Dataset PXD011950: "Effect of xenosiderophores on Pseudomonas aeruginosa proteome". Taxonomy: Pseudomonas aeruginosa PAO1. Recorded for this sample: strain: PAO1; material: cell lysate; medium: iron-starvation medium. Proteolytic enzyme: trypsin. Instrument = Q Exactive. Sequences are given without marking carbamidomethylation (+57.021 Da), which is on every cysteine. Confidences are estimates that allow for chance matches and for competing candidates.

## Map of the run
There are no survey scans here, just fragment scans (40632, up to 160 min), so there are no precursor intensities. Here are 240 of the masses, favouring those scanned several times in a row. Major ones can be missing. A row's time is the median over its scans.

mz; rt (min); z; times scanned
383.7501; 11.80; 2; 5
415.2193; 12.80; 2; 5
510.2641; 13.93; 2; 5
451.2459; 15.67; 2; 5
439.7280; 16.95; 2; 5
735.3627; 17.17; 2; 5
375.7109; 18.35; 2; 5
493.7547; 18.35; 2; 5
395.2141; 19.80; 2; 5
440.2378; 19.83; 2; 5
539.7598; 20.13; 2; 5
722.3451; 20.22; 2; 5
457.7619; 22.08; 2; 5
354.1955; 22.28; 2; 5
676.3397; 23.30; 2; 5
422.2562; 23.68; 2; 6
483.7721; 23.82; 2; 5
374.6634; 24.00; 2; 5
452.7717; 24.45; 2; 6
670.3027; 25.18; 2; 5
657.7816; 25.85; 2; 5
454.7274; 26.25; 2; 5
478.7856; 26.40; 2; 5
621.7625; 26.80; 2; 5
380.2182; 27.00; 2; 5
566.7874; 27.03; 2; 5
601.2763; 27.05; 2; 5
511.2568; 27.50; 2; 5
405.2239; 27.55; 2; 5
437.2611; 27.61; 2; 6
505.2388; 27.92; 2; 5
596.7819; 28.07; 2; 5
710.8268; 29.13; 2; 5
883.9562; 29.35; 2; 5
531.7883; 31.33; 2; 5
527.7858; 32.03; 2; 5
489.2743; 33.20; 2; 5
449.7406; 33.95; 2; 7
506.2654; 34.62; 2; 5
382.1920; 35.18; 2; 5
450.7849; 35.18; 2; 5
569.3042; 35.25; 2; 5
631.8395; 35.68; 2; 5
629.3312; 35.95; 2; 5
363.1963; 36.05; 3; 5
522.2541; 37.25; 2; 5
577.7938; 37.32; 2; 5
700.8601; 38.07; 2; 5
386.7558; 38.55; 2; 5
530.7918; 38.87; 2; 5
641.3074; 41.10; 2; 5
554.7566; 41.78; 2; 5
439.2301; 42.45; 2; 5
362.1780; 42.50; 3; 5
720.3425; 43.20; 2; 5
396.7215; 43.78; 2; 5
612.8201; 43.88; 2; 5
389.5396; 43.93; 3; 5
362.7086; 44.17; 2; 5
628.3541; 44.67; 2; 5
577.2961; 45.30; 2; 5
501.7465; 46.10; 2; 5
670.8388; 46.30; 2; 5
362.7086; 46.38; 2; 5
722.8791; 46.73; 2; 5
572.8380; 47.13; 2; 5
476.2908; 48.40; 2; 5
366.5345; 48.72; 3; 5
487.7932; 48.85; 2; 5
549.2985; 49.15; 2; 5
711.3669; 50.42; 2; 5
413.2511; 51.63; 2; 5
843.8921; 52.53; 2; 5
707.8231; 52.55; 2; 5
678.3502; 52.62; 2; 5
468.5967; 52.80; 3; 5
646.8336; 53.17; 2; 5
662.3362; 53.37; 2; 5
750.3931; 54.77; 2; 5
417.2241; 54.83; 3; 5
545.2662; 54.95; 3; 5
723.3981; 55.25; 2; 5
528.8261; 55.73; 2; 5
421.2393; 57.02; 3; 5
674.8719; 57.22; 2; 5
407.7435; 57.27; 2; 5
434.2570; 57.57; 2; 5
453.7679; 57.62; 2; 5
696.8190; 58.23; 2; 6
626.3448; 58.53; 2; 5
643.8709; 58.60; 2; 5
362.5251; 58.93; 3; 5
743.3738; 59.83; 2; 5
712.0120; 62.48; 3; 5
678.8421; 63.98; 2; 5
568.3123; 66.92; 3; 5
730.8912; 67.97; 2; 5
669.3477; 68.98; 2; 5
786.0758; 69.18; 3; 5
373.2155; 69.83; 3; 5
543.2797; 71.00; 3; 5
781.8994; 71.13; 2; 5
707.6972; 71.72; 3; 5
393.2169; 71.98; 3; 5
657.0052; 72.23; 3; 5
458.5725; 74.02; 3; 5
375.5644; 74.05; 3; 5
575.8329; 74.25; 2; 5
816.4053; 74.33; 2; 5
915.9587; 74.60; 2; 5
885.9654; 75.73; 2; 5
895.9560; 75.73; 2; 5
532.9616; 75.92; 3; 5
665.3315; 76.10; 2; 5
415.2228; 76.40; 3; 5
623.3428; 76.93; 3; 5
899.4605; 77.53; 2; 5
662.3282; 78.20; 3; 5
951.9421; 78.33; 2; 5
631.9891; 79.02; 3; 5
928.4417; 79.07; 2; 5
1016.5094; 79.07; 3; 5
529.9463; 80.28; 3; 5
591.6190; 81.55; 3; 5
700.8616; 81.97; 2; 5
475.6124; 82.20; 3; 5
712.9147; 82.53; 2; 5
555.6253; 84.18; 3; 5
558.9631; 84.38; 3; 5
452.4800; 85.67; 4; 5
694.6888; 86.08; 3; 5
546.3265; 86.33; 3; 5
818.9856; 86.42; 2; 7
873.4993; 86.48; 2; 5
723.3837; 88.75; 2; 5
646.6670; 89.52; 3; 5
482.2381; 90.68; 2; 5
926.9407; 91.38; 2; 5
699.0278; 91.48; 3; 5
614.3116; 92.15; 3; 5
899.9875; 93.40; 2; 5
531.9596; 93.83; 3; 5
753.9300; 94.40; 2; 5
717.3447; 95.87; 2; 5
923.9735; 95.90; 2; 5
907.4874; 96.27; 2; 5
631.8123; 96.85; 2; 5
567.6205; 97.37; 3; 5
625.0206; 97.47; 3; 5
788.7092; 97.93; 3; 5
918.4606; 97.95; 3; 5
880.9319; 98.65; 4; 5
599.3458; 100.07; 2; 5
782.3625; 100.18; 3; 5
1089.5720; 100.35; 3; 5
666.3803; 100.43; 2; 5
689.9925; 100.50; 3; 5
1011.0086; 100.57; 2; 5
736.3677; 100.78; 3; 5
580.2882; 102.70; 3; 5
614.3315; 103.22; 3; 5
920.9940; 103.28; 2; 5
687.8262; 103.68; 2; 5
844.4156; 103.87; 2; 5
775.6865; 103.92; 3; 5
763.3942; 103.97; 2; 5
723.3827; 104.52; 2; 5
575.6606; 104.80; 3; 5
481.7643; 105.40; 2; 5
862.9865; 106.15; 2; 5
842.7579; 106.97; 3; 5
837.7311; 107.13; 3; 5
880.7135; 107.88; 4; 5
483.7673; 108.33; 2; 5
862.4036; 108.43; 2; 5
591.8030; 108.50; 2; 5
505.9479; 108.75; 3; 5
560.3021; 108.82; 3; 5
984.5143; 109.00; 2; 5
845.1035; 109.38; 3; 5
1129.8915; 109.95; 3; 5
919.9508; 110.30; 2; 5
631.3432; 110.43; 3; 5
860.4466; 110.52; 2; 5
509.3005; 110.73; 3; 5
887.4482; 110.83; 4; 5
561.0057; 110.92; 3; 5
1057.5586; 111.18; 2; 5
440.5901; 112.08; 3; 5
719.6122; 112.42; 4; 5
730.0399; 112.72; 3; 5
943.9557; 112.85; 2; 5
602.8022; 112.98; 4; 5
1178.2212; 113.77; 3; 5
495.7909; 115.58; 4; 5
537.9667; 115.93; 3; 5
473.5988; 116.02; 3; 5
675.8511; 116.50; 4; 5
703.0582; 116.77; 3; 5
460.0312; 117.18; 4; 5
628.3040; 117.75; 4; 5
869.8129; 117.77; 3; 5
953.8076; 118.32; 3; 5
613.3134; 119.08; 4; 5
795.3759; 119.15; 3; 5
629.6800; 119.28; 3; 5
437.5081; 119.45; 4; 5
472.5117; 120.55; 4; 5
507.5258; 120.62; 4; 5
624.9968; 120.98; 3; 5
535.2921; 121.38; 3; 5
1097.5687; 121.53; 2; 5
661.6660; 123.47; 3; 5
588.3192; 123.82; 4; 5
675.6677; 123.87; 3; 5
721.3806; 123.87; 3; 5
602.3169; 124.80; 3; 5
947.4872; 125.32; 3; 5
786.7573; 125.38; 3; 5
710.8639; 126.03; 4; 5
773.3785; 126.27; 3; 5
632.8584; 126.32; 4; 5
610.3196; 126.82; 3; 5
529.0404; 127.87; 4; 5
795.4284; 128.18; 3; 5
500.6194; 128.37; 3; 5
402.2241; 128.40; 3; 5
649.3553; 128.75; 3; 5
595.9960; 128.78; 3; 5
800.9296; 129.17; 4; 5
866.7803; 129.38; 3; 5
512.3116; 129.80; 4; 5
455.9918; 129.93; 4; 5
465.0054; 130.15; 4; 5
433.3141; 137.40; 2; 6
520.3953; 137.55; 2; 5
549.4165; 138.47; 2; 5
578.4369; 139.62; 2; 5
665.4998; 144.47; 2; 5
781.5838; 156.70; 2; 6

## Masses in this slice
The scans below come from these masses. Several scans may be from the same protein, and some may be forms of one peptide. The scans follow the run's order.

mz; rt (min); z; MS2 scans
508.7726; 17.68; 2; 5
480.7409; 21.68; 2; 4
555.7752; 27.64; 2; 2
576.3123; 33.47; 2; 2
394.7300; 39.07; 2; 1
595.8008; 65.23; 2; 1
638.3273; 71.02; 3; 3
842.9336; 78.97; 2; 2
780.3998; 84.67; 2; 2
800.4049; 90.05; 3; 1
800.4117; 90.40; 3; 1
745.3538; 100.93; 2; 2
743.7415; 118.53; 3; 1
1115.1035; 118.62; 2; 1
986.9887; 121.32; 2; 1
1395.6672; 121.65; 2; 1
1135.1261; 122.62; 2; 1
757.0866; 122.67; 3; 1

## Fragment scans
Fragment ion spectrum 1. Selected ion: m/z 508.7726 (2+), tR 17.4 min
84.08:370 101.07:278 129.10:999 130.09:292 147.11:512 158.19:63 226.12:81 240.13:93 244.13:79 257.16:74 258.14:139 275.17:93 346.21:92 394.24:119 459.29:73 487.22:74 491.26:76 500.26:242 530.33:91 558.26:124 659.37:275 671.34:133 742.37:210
Matches:
1) GGDKEALAQK - 99%
Labelled peaks: 147.11 = y1 +K, 275.17 = y2 +Q, 346.21 = y3 +A, 459.29 = y4 +L, 530.33 = y5 +A, 659.37 = y6 +E, 394.24 = y7(2+) +K, 487.22 = b5, 558.26 = b6 +A, 671.34 = b7 +L, 742.37 = b8 +A, 129.10 = y1-H2O, 130.09 = y1-NH3, 258.14 = y2-NH3, 257.16 = y5-NH3(2+), 500.26 = precursor-NH3(2+), 244.13 = int DK, 84.08 = imm K-NH3, 101.07 = imm Q

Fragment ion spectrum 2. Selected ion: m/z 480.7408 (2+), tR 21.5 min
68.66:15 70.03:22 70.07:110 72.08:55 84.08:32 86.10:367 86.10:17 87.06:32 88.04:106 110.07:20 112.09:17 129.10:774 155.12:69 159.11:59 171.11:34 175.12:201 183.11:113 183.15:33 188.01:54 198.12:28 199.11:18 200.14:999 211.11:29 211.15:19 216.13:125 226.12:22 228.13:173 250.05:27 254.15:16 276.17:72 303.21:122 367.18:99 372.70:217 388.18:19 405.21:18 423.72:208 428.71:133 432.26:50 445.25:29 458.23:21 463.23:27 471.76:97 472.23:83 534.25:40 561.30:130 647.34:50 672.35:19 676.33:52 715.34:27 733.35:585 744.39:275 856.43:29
Matches:
1) NLGDEEKR - 99%
Labelled peaks: 175.12 = y1 +R, 303.21 = y2 +K, 432.26 = y3 +E, 561.30 = y4 +E, 676.33 = y5 +D, 733.35 = y6 +G, 367.18 = y6(2+), 423.72 = y7(2+) +L, 228.13 = b2 +NL, 715.34 = y6-H2O, 211.11 = b2-NH3, 87.06 = a1, 200.14 = a2, 472.23 = precursor-NH3(2+), 171.11 = int LG, 84.08 = imm K-NH3, 86.10 = imm L/I, 88.04 = imm D, 112.09 = imm R-NH3

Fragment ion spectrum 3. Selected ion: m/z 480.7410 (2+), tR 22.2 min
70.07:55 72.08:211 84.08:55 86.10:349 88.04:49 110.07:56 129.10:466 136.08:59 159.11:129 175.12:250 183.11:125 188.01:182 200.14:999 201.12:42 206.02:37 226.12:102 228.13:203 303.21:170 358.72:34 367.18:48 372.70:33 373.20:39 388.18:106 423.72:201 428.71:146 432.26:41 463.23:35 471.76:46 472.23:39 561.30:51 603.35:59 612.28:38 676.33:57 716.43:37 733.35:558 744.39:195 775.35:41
Same precursor as scan 2. The peaks in common include scan 2's y1, y2, y3, y4, y5, y6, y6(2+) and y7(2+).
Matches:
1) NLGDEEKR - 99%
Labelled peaks: 175.12 = y1 +R, 303.21 = y2 +K, 432.26 = y3 +E, 561.30 = y4 +E, 676.33 = y5 +D, 733.35 = y6 +G, 367.18 = y6(2+), 423.72 = y7(2+) +L, 228.13 = b2 +NL, 200.14 = a2, 472.23 = precursor-NH3(2+), 84.08 = imm K-NH3, 86.10 = imm L/I, 88.04 = imm D

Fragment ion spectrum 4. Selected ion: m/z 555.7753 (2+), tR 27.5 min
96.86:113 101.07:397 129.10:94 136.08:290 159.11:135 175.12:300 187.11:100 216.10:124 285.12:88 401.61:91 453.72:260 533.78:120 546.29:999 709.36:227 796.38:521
Matches:
1) VSQSYPSSQK - 90%
Labelled peaks: 546.29 = y5, 709.36 = y6 +Y, 796.38 = y7 +S, 187.11 = b2 +VS, 129.10 = y1-H2O, 453.72 = y8-H2O(2+), 159.11 = a2, 216.10 = int SQ, 101.07 = imm Q, 136.08 = imm Y

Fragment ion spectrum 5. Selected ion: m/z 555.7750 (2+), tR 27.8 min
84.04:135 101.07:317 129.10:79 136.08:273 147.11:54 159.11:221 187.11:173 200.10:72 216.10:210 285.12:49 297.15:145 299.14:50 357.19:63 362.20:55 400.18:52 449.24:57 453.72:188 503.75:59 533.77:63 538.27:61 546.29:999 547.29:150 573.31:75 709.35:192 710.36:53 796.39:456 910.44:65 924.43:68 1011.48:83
Same precursor as scan 4 and at about the same time. Recurring here: scan 4's b2, y5, y6 and y7.
Matches:
1) VSQSYPSSQK - 99%
Labelled peaks: 147.11 = y1 +K, 362.20 = y3 +SQ, 449.24 = y4 +S, 546.29 = y5 +P, 709.35 = y6 +Y, 796.39 = y7 +S, 924.43 = y8 +Q, 1011.48 = y9 +S, 187.11 = b2 +VS, 129.10 = y1-H2O, 453.72 = y8-H2O(2+), 297.15 = b3-H2O, 159.11 = a2, 216.10 = int SQ, 84.04 = imm Q-NH3, 101.07 = imm Q, 136.08 = imm Y

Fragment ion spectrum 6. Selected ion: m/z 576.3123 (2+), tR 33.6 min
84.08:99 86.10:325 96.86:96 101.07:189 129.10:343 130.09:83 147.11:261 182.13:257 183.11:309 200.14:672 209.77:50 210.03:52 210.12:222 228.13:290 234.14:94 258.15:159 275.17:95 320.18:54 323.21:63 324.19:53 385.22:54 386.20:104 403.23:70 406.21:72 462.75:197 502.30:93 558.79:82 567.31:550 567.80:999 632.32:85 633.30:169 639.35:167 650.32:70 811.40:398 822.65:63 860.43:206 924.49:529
Matches:
1) QVLGDHVQQK - 99%
Labelled peaks: 147.11 = y1 +K, 275.17 = y2 +Q, 403.23 = y3 +Q, 502.30 = y4 +V, 639.35 = y5 +H, 320.18 = y5(2+), 811.40 = y7 +GD, 406.21 = y7(2+), 924.49 = y8 +L, 462.75 = y8(2+), 228.13 = b2 +QV, 650.32 = b6, 129.10 = y1-H2O, 130.09 = y1-NH3, 258.15 = y2-NH3, 385.22 = y3-H2O, 386.20 = y3-NH3, 210.12 = b2-H2O, 323.21 = b3-H2O, 324.19 = b3-NH3, 632.32 = b6-H2O, 633.30 = b6-NH3, 860.43 = b8-NH3, 101.07 = a1, 200.14 = a2, 567.31 = precursor-H2O(2+), 567.80 = precursor-NH3(2+), 84.08 = imm K-NH3, 86.10 = imm L/I

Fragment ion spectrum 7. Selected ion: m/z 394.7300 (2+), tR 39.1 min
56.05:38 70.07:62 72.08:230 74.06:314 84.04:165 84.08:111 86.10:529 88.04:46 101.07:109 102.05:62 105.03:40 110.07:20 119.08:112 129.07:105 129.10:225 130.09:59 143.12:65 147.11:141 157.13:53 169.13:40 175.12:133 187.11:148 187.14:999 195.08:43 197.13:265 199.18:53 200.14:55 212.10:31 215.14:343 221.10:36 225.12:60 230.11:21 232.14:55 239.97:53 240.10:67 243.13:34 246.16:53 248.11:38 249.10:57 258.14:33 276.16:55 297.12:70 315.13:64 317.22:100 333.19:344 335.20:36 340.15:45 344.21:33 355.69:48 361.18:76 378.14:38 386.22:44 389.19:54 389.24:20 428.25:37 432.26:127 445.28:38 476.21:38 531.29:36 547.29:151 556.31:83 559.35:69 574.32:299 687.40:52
Matches:
1) TLEQGLK - 90%
Labelled peaks: 147.11 = y1 +K, 317.22 = y3 +GL, 445.28 = y4 +Q, 574.32 = y5 +E, 687.40 = y6 +L, 344.21 = y6(2+), 215.14 = b2 +TL, 129.10 = y1-H2O, 130.09 = y1-NH3, 428.25 = y4-NH3, 556.31 = y5-H2O, 335.20 = y6-H2O(2+), 197.13 = b2-H2O, 74.06 = a1, 187.14 = a2, 386.22 = precursor-NH3(2+), 225.12 = int LE-H2O, 243.13 = int LE, 297.12 = int EQG-H2O, 315.13 = int EQG, 84.04 = imm E-H2O, 84.08 = imm K-NH3, 86.10 = imm L/I, 101.07 = imm Q, 102.05 = imm E

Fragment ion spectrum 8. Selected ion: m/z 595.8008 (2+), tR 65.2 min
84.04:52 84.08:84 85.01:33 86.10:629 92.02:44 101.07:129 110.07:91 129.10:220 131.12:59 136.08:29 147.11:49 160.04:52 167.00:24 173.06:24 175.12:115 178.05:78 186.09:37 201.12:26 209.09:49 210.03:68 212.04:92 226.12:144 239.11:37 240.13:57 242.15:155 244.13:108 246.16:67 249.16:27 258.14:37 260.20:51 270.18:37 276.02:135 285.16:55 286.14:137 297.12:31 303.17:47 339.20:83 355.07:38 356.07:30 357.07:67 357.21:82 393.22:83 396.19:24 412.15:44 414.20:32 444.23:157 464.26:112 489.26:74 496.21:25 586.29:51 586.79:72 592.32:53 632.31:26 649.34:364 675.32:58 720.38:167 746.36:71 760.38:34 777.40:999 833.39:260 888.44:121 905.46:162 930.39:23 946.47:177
Matches:
1) GDLQGAGQAFAR - 99%
Labelled peaks: 175.12 = y1 +R, 246.16 = y2 +A, 393.22 = y3 +F, 464.26 = y4 +A, 592.32 = y5 +Q, 649.34 = y6 +G, 720.38 = y7 +A, 777.40 = y8 +G, 905.46 = y9 +Q, 173.06 = b2 +GD, 286.14 = b3 +L, 414.20 = b4 +Q, 632.31 = y6-NH3, 760.38 = y8-NH3, 888.44 = y9-NH3, 396.19 = b4-H2O, 258.14 = a3, 586.79 = precursor-H2O(2+), 186.09 = int QG, 242.15 = int LQ, 84.04 = imm Q-NH3, 86.10 = imm L/I, 101.07 = imm Q
Likely also present: DKLSAADWQR (2+, m/z 595.30): 244.13 = b2, 357.21 = b3, 489.26 = y3, 675.32 = y5, 746.36 = y6, 833.39 = y7, 946.47 = y8

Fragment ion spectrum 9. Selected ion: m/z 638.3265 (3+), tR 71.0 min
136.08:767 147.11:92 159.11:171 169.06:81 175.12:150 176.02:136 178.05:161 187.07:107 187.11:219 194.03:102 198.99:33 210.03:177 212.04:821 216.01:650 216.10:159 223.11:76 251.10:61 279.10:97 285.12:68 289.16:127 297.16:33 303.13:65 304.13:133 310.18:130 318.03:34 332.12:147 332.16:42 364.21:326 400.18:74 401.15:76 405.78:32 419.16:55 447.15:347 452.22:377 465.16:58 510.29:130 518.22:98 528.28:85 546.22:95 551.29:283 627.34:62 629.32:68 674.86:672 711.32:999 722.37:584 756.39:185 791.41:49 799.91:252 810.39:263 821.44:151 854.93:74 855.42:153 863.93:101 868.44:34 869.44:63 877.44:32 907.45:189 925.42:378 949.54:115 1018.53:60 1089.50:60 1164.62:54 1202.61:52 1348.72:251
Compared with scan 5, this peptide measures about 802.42 Da heavier. Shared peaks include scan 5's b2 and y1. Moved by the same mass: scan 5's y3 to 1164.62 (y10 here), y5 to 1348.72 (y12 here).
Matches:
1) VSQSYPSSQKVPDSLYK - 99%
Labelled peaks: 147.11 = y1 +K, 310.18 = y2 +Y, 510.29 = y4 +SL, 722.37 = y6 +PD, 821.44 = y7 +V, 949.54 = y8 +K, 1164.62 = y10 +SQ, 1348.72 = y12 +PS, 674.86 = y12(2+), 756.39 = y13(2+) +Y, 799.91 = y14(2+) +S, 863.93 = y15(2+) +Q, 907.45 = y16(2+) +S, 187.11 = b2 +VS, 854.93 = y15-H2O(2+), 855.42 = y15-NH3(2+), 297.16 = b3-H2O, 159.11 = a2, 285.12 = int SQS-H2O, 303.13 = int SQS, 400.18 = int PSSQ, 528.28 = int PSSQK, 627.34 = int PSSQKV, 136.08 = imm Y

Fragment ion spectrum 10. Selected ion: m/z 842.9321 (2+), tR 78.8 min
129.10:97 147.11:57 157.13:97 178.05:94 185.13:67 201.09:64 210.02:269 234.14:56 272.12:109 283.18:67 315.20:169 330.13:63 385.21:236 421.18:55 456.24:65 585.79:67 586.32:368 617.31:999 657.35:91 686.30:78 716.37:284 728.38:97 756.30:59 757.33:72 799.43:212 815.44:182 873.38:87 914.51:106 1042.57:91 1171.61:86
Matches:
1) AIAEEEGAVVVPVCNK - 99%
Labelled peaks: 147.11 = y1 +K, 421.18 = y3 +CN, 617.31 = y5 +PV, 716.37 = y6 +V, 815.44 = y7 +V, 914.51 = y8 +V, 1042.57 = y10 +GA, 1171.61 = y11 +E, 185.13 = b2 +AI, 385.21 = b4 +AE, 129.10 = y1-H2O, 157.13 = a2, 201.09 = int AE, 330.13 = int AEE

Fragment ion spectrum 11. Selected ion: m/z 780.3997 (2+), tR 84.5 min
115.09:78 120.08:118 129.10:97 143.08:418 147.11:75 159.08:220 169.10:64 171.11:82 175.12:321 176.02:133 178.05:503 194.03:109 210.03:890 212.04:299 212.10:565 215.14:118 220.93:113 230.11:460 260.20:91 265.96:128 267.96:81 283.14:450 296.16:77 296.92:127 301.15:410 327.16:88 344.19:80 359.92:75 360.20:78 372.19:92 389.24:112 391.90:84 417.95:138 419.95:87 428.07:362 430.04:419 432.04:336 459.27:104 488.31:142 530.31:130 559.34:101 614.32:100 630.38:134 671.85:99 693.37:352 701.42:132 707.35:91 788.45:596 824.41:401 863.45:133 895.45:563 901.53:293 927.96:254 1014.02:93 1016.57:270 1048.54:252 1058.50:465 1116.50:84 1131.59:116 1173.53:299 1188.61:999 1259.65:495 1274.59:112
Matches:
1) AASAAGDDLSAAAVEIK - 99%
Labelled peaks: 147.11 = y1 +K, 260.20 = y2 +I, 389.24 = y3 +E, 488.31 = y4 +V, 559.34 = y5 +A, 630.38 = y6 +A, 701.42 = y7 +A, 788.45 = y8 +S, 901.53 = y9 +L, 1016.57 = y10 +D, 1131.59 = y11 +D, 1188.61 = y12 +G, 1259.65 = y13 +A, 143.08 = b2 +AA, 230.11 = b3 +S, 301.15 = b4 +A, 372.19 = b5 +A, 129.10 = y1-H2O, 212.10 = b3-H2O, 283.14 = b4-H2O, 115.09 = a2, 344.19 = a5, 159.08 = int AS, 171.11 = int AV
Likely also present: AASGTDYAMYAVANR (2+, m/z 780.86): 175.12 = y1, 360.20 = y3, 459.27 = y4, 530.31 = y5, 693.37 = y6, 824.41 = y7, 895.45 = y8, 1058.50 = y9, 1173.53 = y10, 1274.59 = y11

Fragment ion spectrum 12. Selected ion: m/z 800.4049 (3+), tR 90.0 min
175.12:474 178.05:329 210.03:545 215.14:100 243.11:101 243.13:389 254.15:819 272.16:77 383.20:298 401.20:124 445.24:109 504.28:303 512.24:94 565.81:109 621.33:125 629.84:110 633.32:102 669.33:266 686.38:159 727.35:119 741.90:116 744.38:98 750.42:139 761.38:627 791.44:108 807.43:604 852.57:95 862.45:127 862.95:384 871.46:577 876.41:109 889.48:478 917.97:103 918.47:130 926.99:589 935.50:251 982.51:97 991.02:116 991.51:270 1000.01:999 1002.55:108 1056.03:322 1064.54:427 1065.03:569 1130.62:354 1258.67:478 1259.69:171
Matches:
1) GTLEEQQNQIQQLKQESLER - 90%
Labelled peaks: 175.12 = y1 +R, 504.28 = y4 +SLE, 633.32 = y5 +E, 761.38 = y6 +Q, 889.48 = y7 +K, 445.24 = y7(2+), 1002.55 = y8 +L, 1130.62 = y9 +Q, 565.81 = y9(2+), 1258.67 = y10 +Q, 629.84 = y10(2+), 686.38 = y11(2+) +I, 750.42 = y12(2+) +Q, 807.43 = y13(2+) +N, 871.46 = y14(2+) +Q, 935.50 = y15(2+) +Q, 1000.01 = y16(2+) +E, 1064.54 = y17(2+) +E, 272.16 = b3 +GTL, 401.20 = b4 +E, 621.33 = y10-NH3(2+), 741.90 = y12-NH3(2+), 862.45 = y14-H2O(2+), 862.95 = y14-NH3(2+), 926.99 = y15-NH3(2+), 991.02 = y16-H2O(2+), 991.51 = y16-NH3(2+), 1056.03 = y17-NH3(2+), 254.15 = b3-H2O, 512.24 = b5-H2O, 215.14 = int TL, 243.11 = int QN, 243.13 = int LE

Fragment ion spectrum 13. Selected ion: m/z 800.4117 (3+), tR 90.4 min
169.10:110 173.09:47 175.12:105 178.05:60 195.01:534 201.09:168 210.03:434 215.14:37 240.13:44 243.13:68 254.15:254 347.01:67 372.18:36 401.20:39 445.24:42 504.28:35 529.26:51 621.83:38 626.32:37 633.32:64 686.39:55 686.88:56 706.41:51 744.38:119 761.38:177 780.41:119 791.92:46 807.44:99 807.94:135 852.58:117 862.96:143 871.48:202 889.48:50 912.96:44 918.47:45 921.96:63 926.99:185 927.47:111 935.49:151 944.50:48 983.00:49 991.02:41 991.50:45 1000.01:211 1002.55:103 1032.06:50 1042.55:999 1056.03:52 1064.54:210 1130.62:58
Same precursor as scan 12 and at about the same time. Recurring here: scan 12's y8, y9, y11(2+), y13(2+), y14(2+), y15(2+), y16(2+) and y17(2+).
Matches:
1) GTLEEQQNQIQQLKQESLER - 99%
Labelled peaks: 175.12 = y1 +R, 504.28 = y4 +SLE, 633.32 = y5 +E, 761.38 = y6 +Q, 889.48 = y7 +K, 445.24 = y7(2+), 1002.55 = y8 +L, 1130.62 = y9 +Q, 686.39 = y11(2+) +IQ, 807.44 = y13(2+) +NQ, 871.48 = y14(2+) +Q, 935.49 = y15(2+) +Q, 1000.01 = y16(2+) +E, 1064.54 = y17(2+) +E, 401.20 = b4, 862.96 = y14-NH3(2+), 926.99 = y15-NH3(2+), 991.02 = y16-H2O(2+), 991.50 = y16-NH3(2+), 1056.03 = y17-NH3(2+), 254.15 = b3-H2O, 983.00 = b17-H2O(2+), 372.18 = int LEE, 686.88 = y11(2+) iso1, 807.94 = y13(2+) iso1

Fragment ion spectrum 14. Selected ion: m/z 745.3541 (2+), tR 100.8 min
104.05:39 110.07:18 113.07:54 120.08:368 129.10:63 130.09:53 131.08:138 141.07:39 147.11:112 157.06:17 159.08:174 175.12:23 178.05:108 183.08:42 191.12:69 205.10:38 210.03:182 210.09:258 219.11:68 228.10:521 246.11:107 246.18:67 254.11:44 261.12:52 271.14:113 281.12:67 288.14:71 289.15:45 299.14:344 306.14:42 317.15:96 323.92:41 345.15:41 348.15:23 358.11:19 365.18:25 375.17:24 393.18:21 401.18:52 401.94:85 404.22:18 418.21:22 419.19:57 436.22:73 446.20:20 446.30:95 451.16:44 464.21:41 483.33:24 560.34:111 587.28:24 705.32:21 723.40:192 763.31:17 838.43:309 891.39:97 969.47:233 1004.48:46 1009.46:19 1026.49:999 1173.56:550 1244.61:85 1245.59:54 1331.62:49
Matches:
1) ASSAFGMDYNSLVK - 99%
Labelled peaks: 147.11 = y1 +K, 246.18 = y2 +V, 446.30 = y4 +SL, 560.34 = y5 +N, 723.40 = y6 +Y, 838.43 = y7 +D, 969.47 = y8 +M, 1026.49 = y9 +G, 1173.56 = y10 +F, 587.28 = y10(2+), 1244.61 = y11 +A, 159.08 = b2 +AS, 246.11 = b3 +S, 317.15 = b4 +A, 464.21 = b5 +F, 129.10 = y1-H2O, 130.09 = y1-NH3, 1009.46 = y9-NH3, 141.07 = b2-H2O, 228.10 = b3-H2O, 299.14 = b4-H2O, 446.20 = b5-H2O, 131.08 = a2, 289.15 = a4, 436.22 = a5, 191.12 = int AF-CO, 205.10 = int FG, 219.11 = int AF, 288.14 = int SAF-H2O, 306.14 = int SAF, 393.18 = int SSAF, 451.16 = int FGMD, 104.05 = imm M, 120.08 = imm F

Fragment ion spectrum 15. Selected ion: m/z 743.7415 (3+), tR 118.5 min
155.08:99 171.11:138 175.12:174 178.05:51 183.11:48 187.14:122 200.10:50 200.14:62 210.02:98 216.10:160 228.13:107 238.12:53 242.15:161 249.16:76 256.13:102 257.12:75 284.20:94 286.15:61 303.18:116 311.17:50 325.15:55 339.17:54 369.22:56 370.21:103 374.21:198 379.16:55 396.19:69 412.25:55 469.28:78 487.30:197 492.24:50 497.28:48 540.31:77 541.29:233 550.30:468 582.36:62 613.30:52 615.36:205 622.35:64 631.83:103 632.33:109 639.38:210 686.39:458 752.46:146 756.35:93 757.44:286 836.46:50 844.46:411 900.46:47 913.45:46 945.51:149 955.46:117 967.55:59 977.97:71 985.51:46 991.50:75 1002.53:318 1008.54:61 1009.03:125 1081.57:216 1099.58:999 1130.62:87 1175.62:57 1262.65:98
Matches:
1) GILQQVISQYPGTSAAQLAQR - 99%
Labelled peaks: 175.12 = y1 +R, 303.18 = y2 +Q, 374.21 = y3 +A, 487.30 = y4 +L, 615.36 = y5 +Q, 686.39 = y6 +A, 844.46 = y8 +SA, 945.51 = y9 +T, 1002.53 = y10 +G, 1099.58 = y11 +P, 550.30 = y11(2+), 1262.65 = y12 +Y, 631.83 = y12(2+), 171.11 = b2 +GI, 284.20 = b3 +L, 412.25 = b4 +Q, 540.31 = b5 +Q, 639.38 = b6 +V, 752.46 = b7 +I, 967.55 = b9 +SQ, 1130.62 = b10 +Y, 286.15 = y2-NH3, 985.51 = y10-NH3, 1081.57 = y11-H2O, 541.29 = y11-H2O(2+), 900.46 = y17-H2O(2+), 622.35 = b6-NH3, 155.08 = int PG, 200.10 = int AQ, 200.14 = int QV-CO, 216.10 = int SQ, 228.13 = int QV, 238.12 = int PGT-H2O, 242.15 = int LQ, 256.13 = int PGT, 257.12 = int QQ, 370.21 = int LQQ, 379.16 = int SQY, 469.28 = int LQQV, 492.24 = int ISQY, 632.33 = y12(2+) iso1

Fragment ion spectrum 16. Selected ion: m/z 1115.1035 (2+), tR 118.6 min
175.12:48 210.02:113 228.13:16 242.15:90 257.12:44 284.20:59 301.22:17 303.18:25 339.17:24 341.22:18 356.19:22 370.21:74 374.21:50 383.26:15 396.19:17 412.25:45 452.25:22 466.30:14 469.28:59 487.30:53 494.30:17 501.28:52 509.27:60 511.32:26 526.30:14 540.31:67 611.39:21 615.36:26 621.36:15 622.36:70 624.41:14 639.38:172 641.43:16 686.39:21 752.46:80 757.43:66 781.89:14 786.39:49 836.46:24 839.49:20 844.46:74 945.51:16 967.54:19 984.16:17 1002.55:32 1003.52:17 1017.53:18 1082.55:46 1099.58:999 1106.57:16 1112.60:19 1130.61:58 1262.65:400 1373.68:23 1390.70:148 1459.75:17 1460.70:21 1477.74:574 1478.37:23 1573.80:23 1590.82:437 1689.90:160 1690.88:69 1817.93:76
Same neutral mass as scan 15, at another charge and at about the same time. Shared peaks include that scan's y3, y4, y5, y6, y8, y9, y11 and y12.
Matches:
1) GILQQVISQYPGTSAAQLAQR - 99%
Labelled peaks: 175.12 = y1 +R, 303.18 = y2 +Q, 374.21 = y3 +A, 487.30 = y4 +L, 615.36 = y5 +Q, 686.39 = y6 +A, 757.43 = y7 +A, 844.46 = y8 +S, 945.51 = y9 +T, 1099.58 = y11 +PG, 1262.65 = y12 +Y, 1390.70 = y13 +Q, 1477.74 = y14 +S, 1590.82 = y15 +I, 1689.90 = y16 +V, 1817.93 = y17 +Q, 284.20 = b3 +GIL, 412.25 = b4 +Q, 540.31 = b5 +Q, 639.38 = b6 +V, 752.46 = b7 +I, 839.49 = b8 +S, 967.54 = b9 +Q, 1130.61 = b10 +Y, 1082.55 = y11-NH3, 1373.68 = y13-NH3, 1460.70 = y14-NH3, 1573.80 = y15-NH3, 621.36 = b6-H2O, 622.36 = b6-NH3, 1112.60 = b10-H2O, 611.39 = a6, 228.13 = int QV, 242.15 = int LQ, 257.12 = int QQ, 341.22 = int QVI, 356.19 = int QQV, 370.21 = int LQQ, 469.28 = int LQQV

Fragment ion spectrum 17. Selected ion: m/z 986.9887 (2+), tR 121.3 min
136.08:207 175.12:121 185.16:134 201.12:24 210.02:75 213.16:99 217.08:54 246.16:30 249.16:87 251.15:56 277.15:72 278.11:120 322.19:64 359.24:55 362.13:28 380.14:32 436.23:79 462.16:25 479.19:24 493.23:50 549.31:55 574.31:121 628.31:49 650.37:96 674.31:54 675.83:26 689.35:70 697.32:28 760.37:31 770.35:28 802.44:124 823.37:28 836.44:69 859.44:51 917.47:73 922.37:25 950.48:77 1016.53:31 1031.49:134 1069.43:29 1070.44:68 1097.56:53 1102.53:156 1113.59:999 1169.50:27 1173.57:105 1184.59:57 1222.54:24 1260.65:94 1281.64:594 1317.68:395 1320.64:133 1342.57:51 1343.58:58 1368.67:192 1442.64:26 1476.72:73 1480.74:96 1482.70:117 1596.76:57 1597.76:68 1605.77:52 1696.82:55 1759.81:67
Matches:
1) LYDTYGFPVDLTNDIAR - 99%
Labelled peaks: 175.12 = y1 +R, 246.16 = y2 +A, 359.24 = y3 +I, 689.35 = y6 +TND, 802.44 = y7 +L, 917.47 = y8 +D, 1016.53 = y9 +V, 1113.59 = y10 +P, 1260.65 = y11 +F, 1317.68 = y12 +G, 1480.74 = y13 +Y, 1696.82 = y15 +DT, 277.15 = b2 +LY, 493.23 = b4 +DT, 1482.70 = b13-NH3, 249.16 = a2, 217.08 = int DT, 362.13 = int YDT-H2O, 380.14 = int YDT, 136.08 = imm Y

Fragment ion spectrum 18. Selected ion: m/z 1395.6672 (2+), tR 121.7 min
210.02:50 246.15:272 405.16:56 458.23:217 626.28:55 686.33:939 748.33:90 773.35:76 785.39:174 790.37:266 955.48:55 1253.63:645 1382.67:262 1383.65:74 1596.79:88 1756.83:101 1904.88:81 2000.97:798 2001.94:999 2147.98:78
Matches:
1) SGIAAENFPFCTIEPNSGIVPMPDAR - 90%
Labelled peaks: 246.15 = y2 +AR, 458.23 = y4 +PD, 686.33 = y6 +PM, 785.39 = y7 +V, 1253.63 = y12, 1382.67 = y13 +E, 1596.79 = y15 +TI, 1756.83 = y16 +C, 790.37 = b8, 626.28 = b7-NH3, 773.35 = b8-NH3, 748.33 = int PFCTIE

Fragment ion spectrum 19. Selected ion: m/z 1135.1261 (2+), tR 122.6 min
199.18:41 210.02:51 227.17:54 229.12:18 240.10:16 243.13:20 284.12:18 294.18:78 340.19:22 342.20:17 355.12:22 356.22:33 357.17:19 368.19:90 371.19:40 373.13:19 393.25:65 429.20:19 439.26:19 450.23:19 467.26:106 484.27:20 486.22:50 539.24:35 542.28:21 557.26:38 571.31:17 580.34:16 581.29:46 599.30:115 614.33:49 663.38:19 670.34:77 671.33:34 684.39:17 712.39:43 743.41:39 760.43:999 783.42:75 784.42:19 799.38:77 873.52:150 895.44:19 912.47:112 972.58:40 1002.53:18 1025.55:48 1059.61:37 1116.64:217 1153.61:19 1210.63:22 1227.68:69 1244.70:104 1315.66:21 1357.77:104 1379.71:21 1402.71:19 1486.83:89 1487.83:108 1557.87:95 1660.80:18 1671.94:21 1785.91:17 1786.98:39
Matches:
1) ILEQDLAELQGSVIPGNVVFK - 99%
Labelled peaks: 294.18 = y2 +FK, 393.25 = y3 +V, 663.38 = y6 +GNV, 760.43 = y7 +P, 873.52 = y8 +I, 972.58 = y9 +V, 1059.61 = y10 +S, 1116.64 = y11 +G, 1244.70 = y12 +Q, 1357.77 = y13 +L, 1486.83 = y14 +E, 1557.87 = y15 +A, 227.17 = b2 +IL, 356.22 = b3 +E, 484.27 = b4 +Q, 599.30 = b5 +D, 712.39 = b6 +L, 783.42 = b7 +A, 912.47 = b8 +E, 1025.55 = b9 +L, 1153.61 = b10 +Q, 1210.63 = b11 +G, 743.41 = y7-NH3, 1227.68 = y12-NH3, 581.29 = b5-H2O, 895.44 = b8-NH3, 1379.71 = b13-NH3, 199.18 = a2, 571.31 = a5, 684.39 = a6, 229.12 = int DL, 243.13 = int LE, 355.12 = int EQD-H2O, 357.17 = int QDL, 368.19 = int PGNV, 371.19 = int LEQ, 373.13 = int EQD, 429.20 = int DLAE, 467.26 = int PGNVV, 486.22 = int LEQD, 614.33 = int PGNVVF, 1487.83 = y14 iso1

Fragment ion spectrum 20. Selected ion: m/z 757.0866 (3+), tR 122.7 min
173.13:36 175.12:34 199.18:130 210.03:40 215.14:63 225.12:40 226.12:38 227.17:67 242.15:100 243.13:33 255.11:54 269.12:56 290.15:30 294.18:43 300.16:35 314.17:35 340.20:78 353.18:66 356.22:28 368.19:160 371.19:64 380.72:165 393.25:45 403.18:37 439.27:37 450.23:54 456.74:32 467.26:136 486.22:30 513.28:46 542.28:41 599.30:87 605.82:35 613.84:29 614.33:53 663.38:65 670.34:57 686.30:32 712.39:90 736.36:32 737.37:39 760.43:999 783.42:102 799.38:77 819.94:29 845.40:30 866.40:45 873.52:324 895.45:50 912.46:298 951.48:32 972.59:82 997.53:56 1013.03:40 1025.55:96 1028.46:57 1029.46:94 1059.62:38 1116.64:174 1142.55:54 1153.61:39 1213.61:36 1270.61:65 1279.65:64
The same neutral mass as scan 19, in a different charge state and at about the same time. Recurring here: scan 19's y2, y3, y6, y7, y8, y9, y10 and y11.
Matches:
1) ILEQDLAELQGSVIPGNVVFK - 99%
Labelled peaks: 294.18 = y2 +FK, 393.25 = y3 +V, 663.38 = y6 +GNV, 760.43 = y7 +P, 380.72 = y7(2+), 873.52 = y8 +I, 972.59 = y9 +V, 1059.62 = y10 +S, 1116.64 = y11 +G, 227.17 = b2 +IL, 356.22 = b3 +E, 599.30 = b5 +QD, 712.39 = b6 +L, 783.42 = b7 +A, 912.46 = b8 +E, 1025.55 = b9 +L, 1153.61 = b10 +Q, 613.84 = y12-H2O(2+), 1013.03 = y19-H2O(2+), 895.45 = b8-NH3, 1279.65 = b12-H2O, 199.18 = a2, 215.14 = int LE-CO, 225.12 = int LE-H2O, 242.15 = int LQ, 243.13 = int LE, 269.12 = int PGN, 300.16 = int DLA, 314.17 = int LAE, 353.18 = int LEQ-H2O, 368.19 = int PGNV, 371.19 = int LEQ, 467.26 = int PGNVV, 486.22 = int LEQD, 614.33 = int PGNVVF

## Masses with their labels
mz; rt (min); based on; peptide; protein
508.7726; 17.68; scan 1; GGDKEALAQK; ychF
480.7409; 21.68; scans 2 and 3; NLGDEEKR; ychF
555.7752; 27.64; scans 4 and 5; VSQSYPSSQK; cpoB
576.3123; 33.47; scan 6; QVLGDHVQQK; alaS
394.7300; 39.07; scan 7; TLEQGLK; alaS
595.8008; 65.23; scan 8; GDLQGAGQAFAR; cpoB
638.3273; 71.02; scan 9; VSQSYPSSQKVPDSLYK; cpoB
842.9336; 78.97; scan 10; AIAEEEGAVVVPVCNK; ychF
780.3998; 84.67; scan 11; AASAAGDDLSAAAVEIK; alaS
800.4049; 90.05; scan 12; GTLEEQQNQIQQLKQESLER; cpoB
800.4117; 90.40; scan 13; GTLEEQQNQIQQLKQESLER; cpoB
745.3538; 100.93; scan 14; ASSAFGMDYNSLVK; alaS
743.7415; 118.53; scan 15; GILQQVISQYPGTSAAQLAQR; cpoB
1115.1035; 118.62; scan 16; GILQQVISQYPGTSAAQLAQR; cpoB
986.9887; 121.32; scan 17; LYDTYGFPVDLTNDIAR; alaS
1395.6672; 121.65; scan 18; SGIAAENFPFCTIEPNSGIVPMPDAR; ychF
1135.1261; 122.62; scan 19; ILEQDLAELQGSVIPGNVVFK; alaS
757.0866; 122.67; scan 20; ILEQDLAELQGSVIPGNVVFK; alaS

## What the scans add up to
- Scans 1, 2, 3, 10 and 18: 4 peptides of Ribosome-binding ATPase YchF (ychF, Q9HVC2). These scans cover residues 25-50, 153-162, 184-191 and 226-241 of its 366 residues.
- Scans 4, 5, 8, 9, 12, 13, 15 and 16: 5 peptides of Cell division coordinator CpoB (cpoB, G3XDB2). These scans cover residues 82-101, 204-232 and 248-268 of its 274 residues.
- Scans 6, 7, 11, 14, 17, 19 and 20: 6 peptides of Alanine--tRNA ligase (alaS, Q9I553). These scans cover residues 368-412, 436-449, 574-583 and 752-768 of its 874 residues.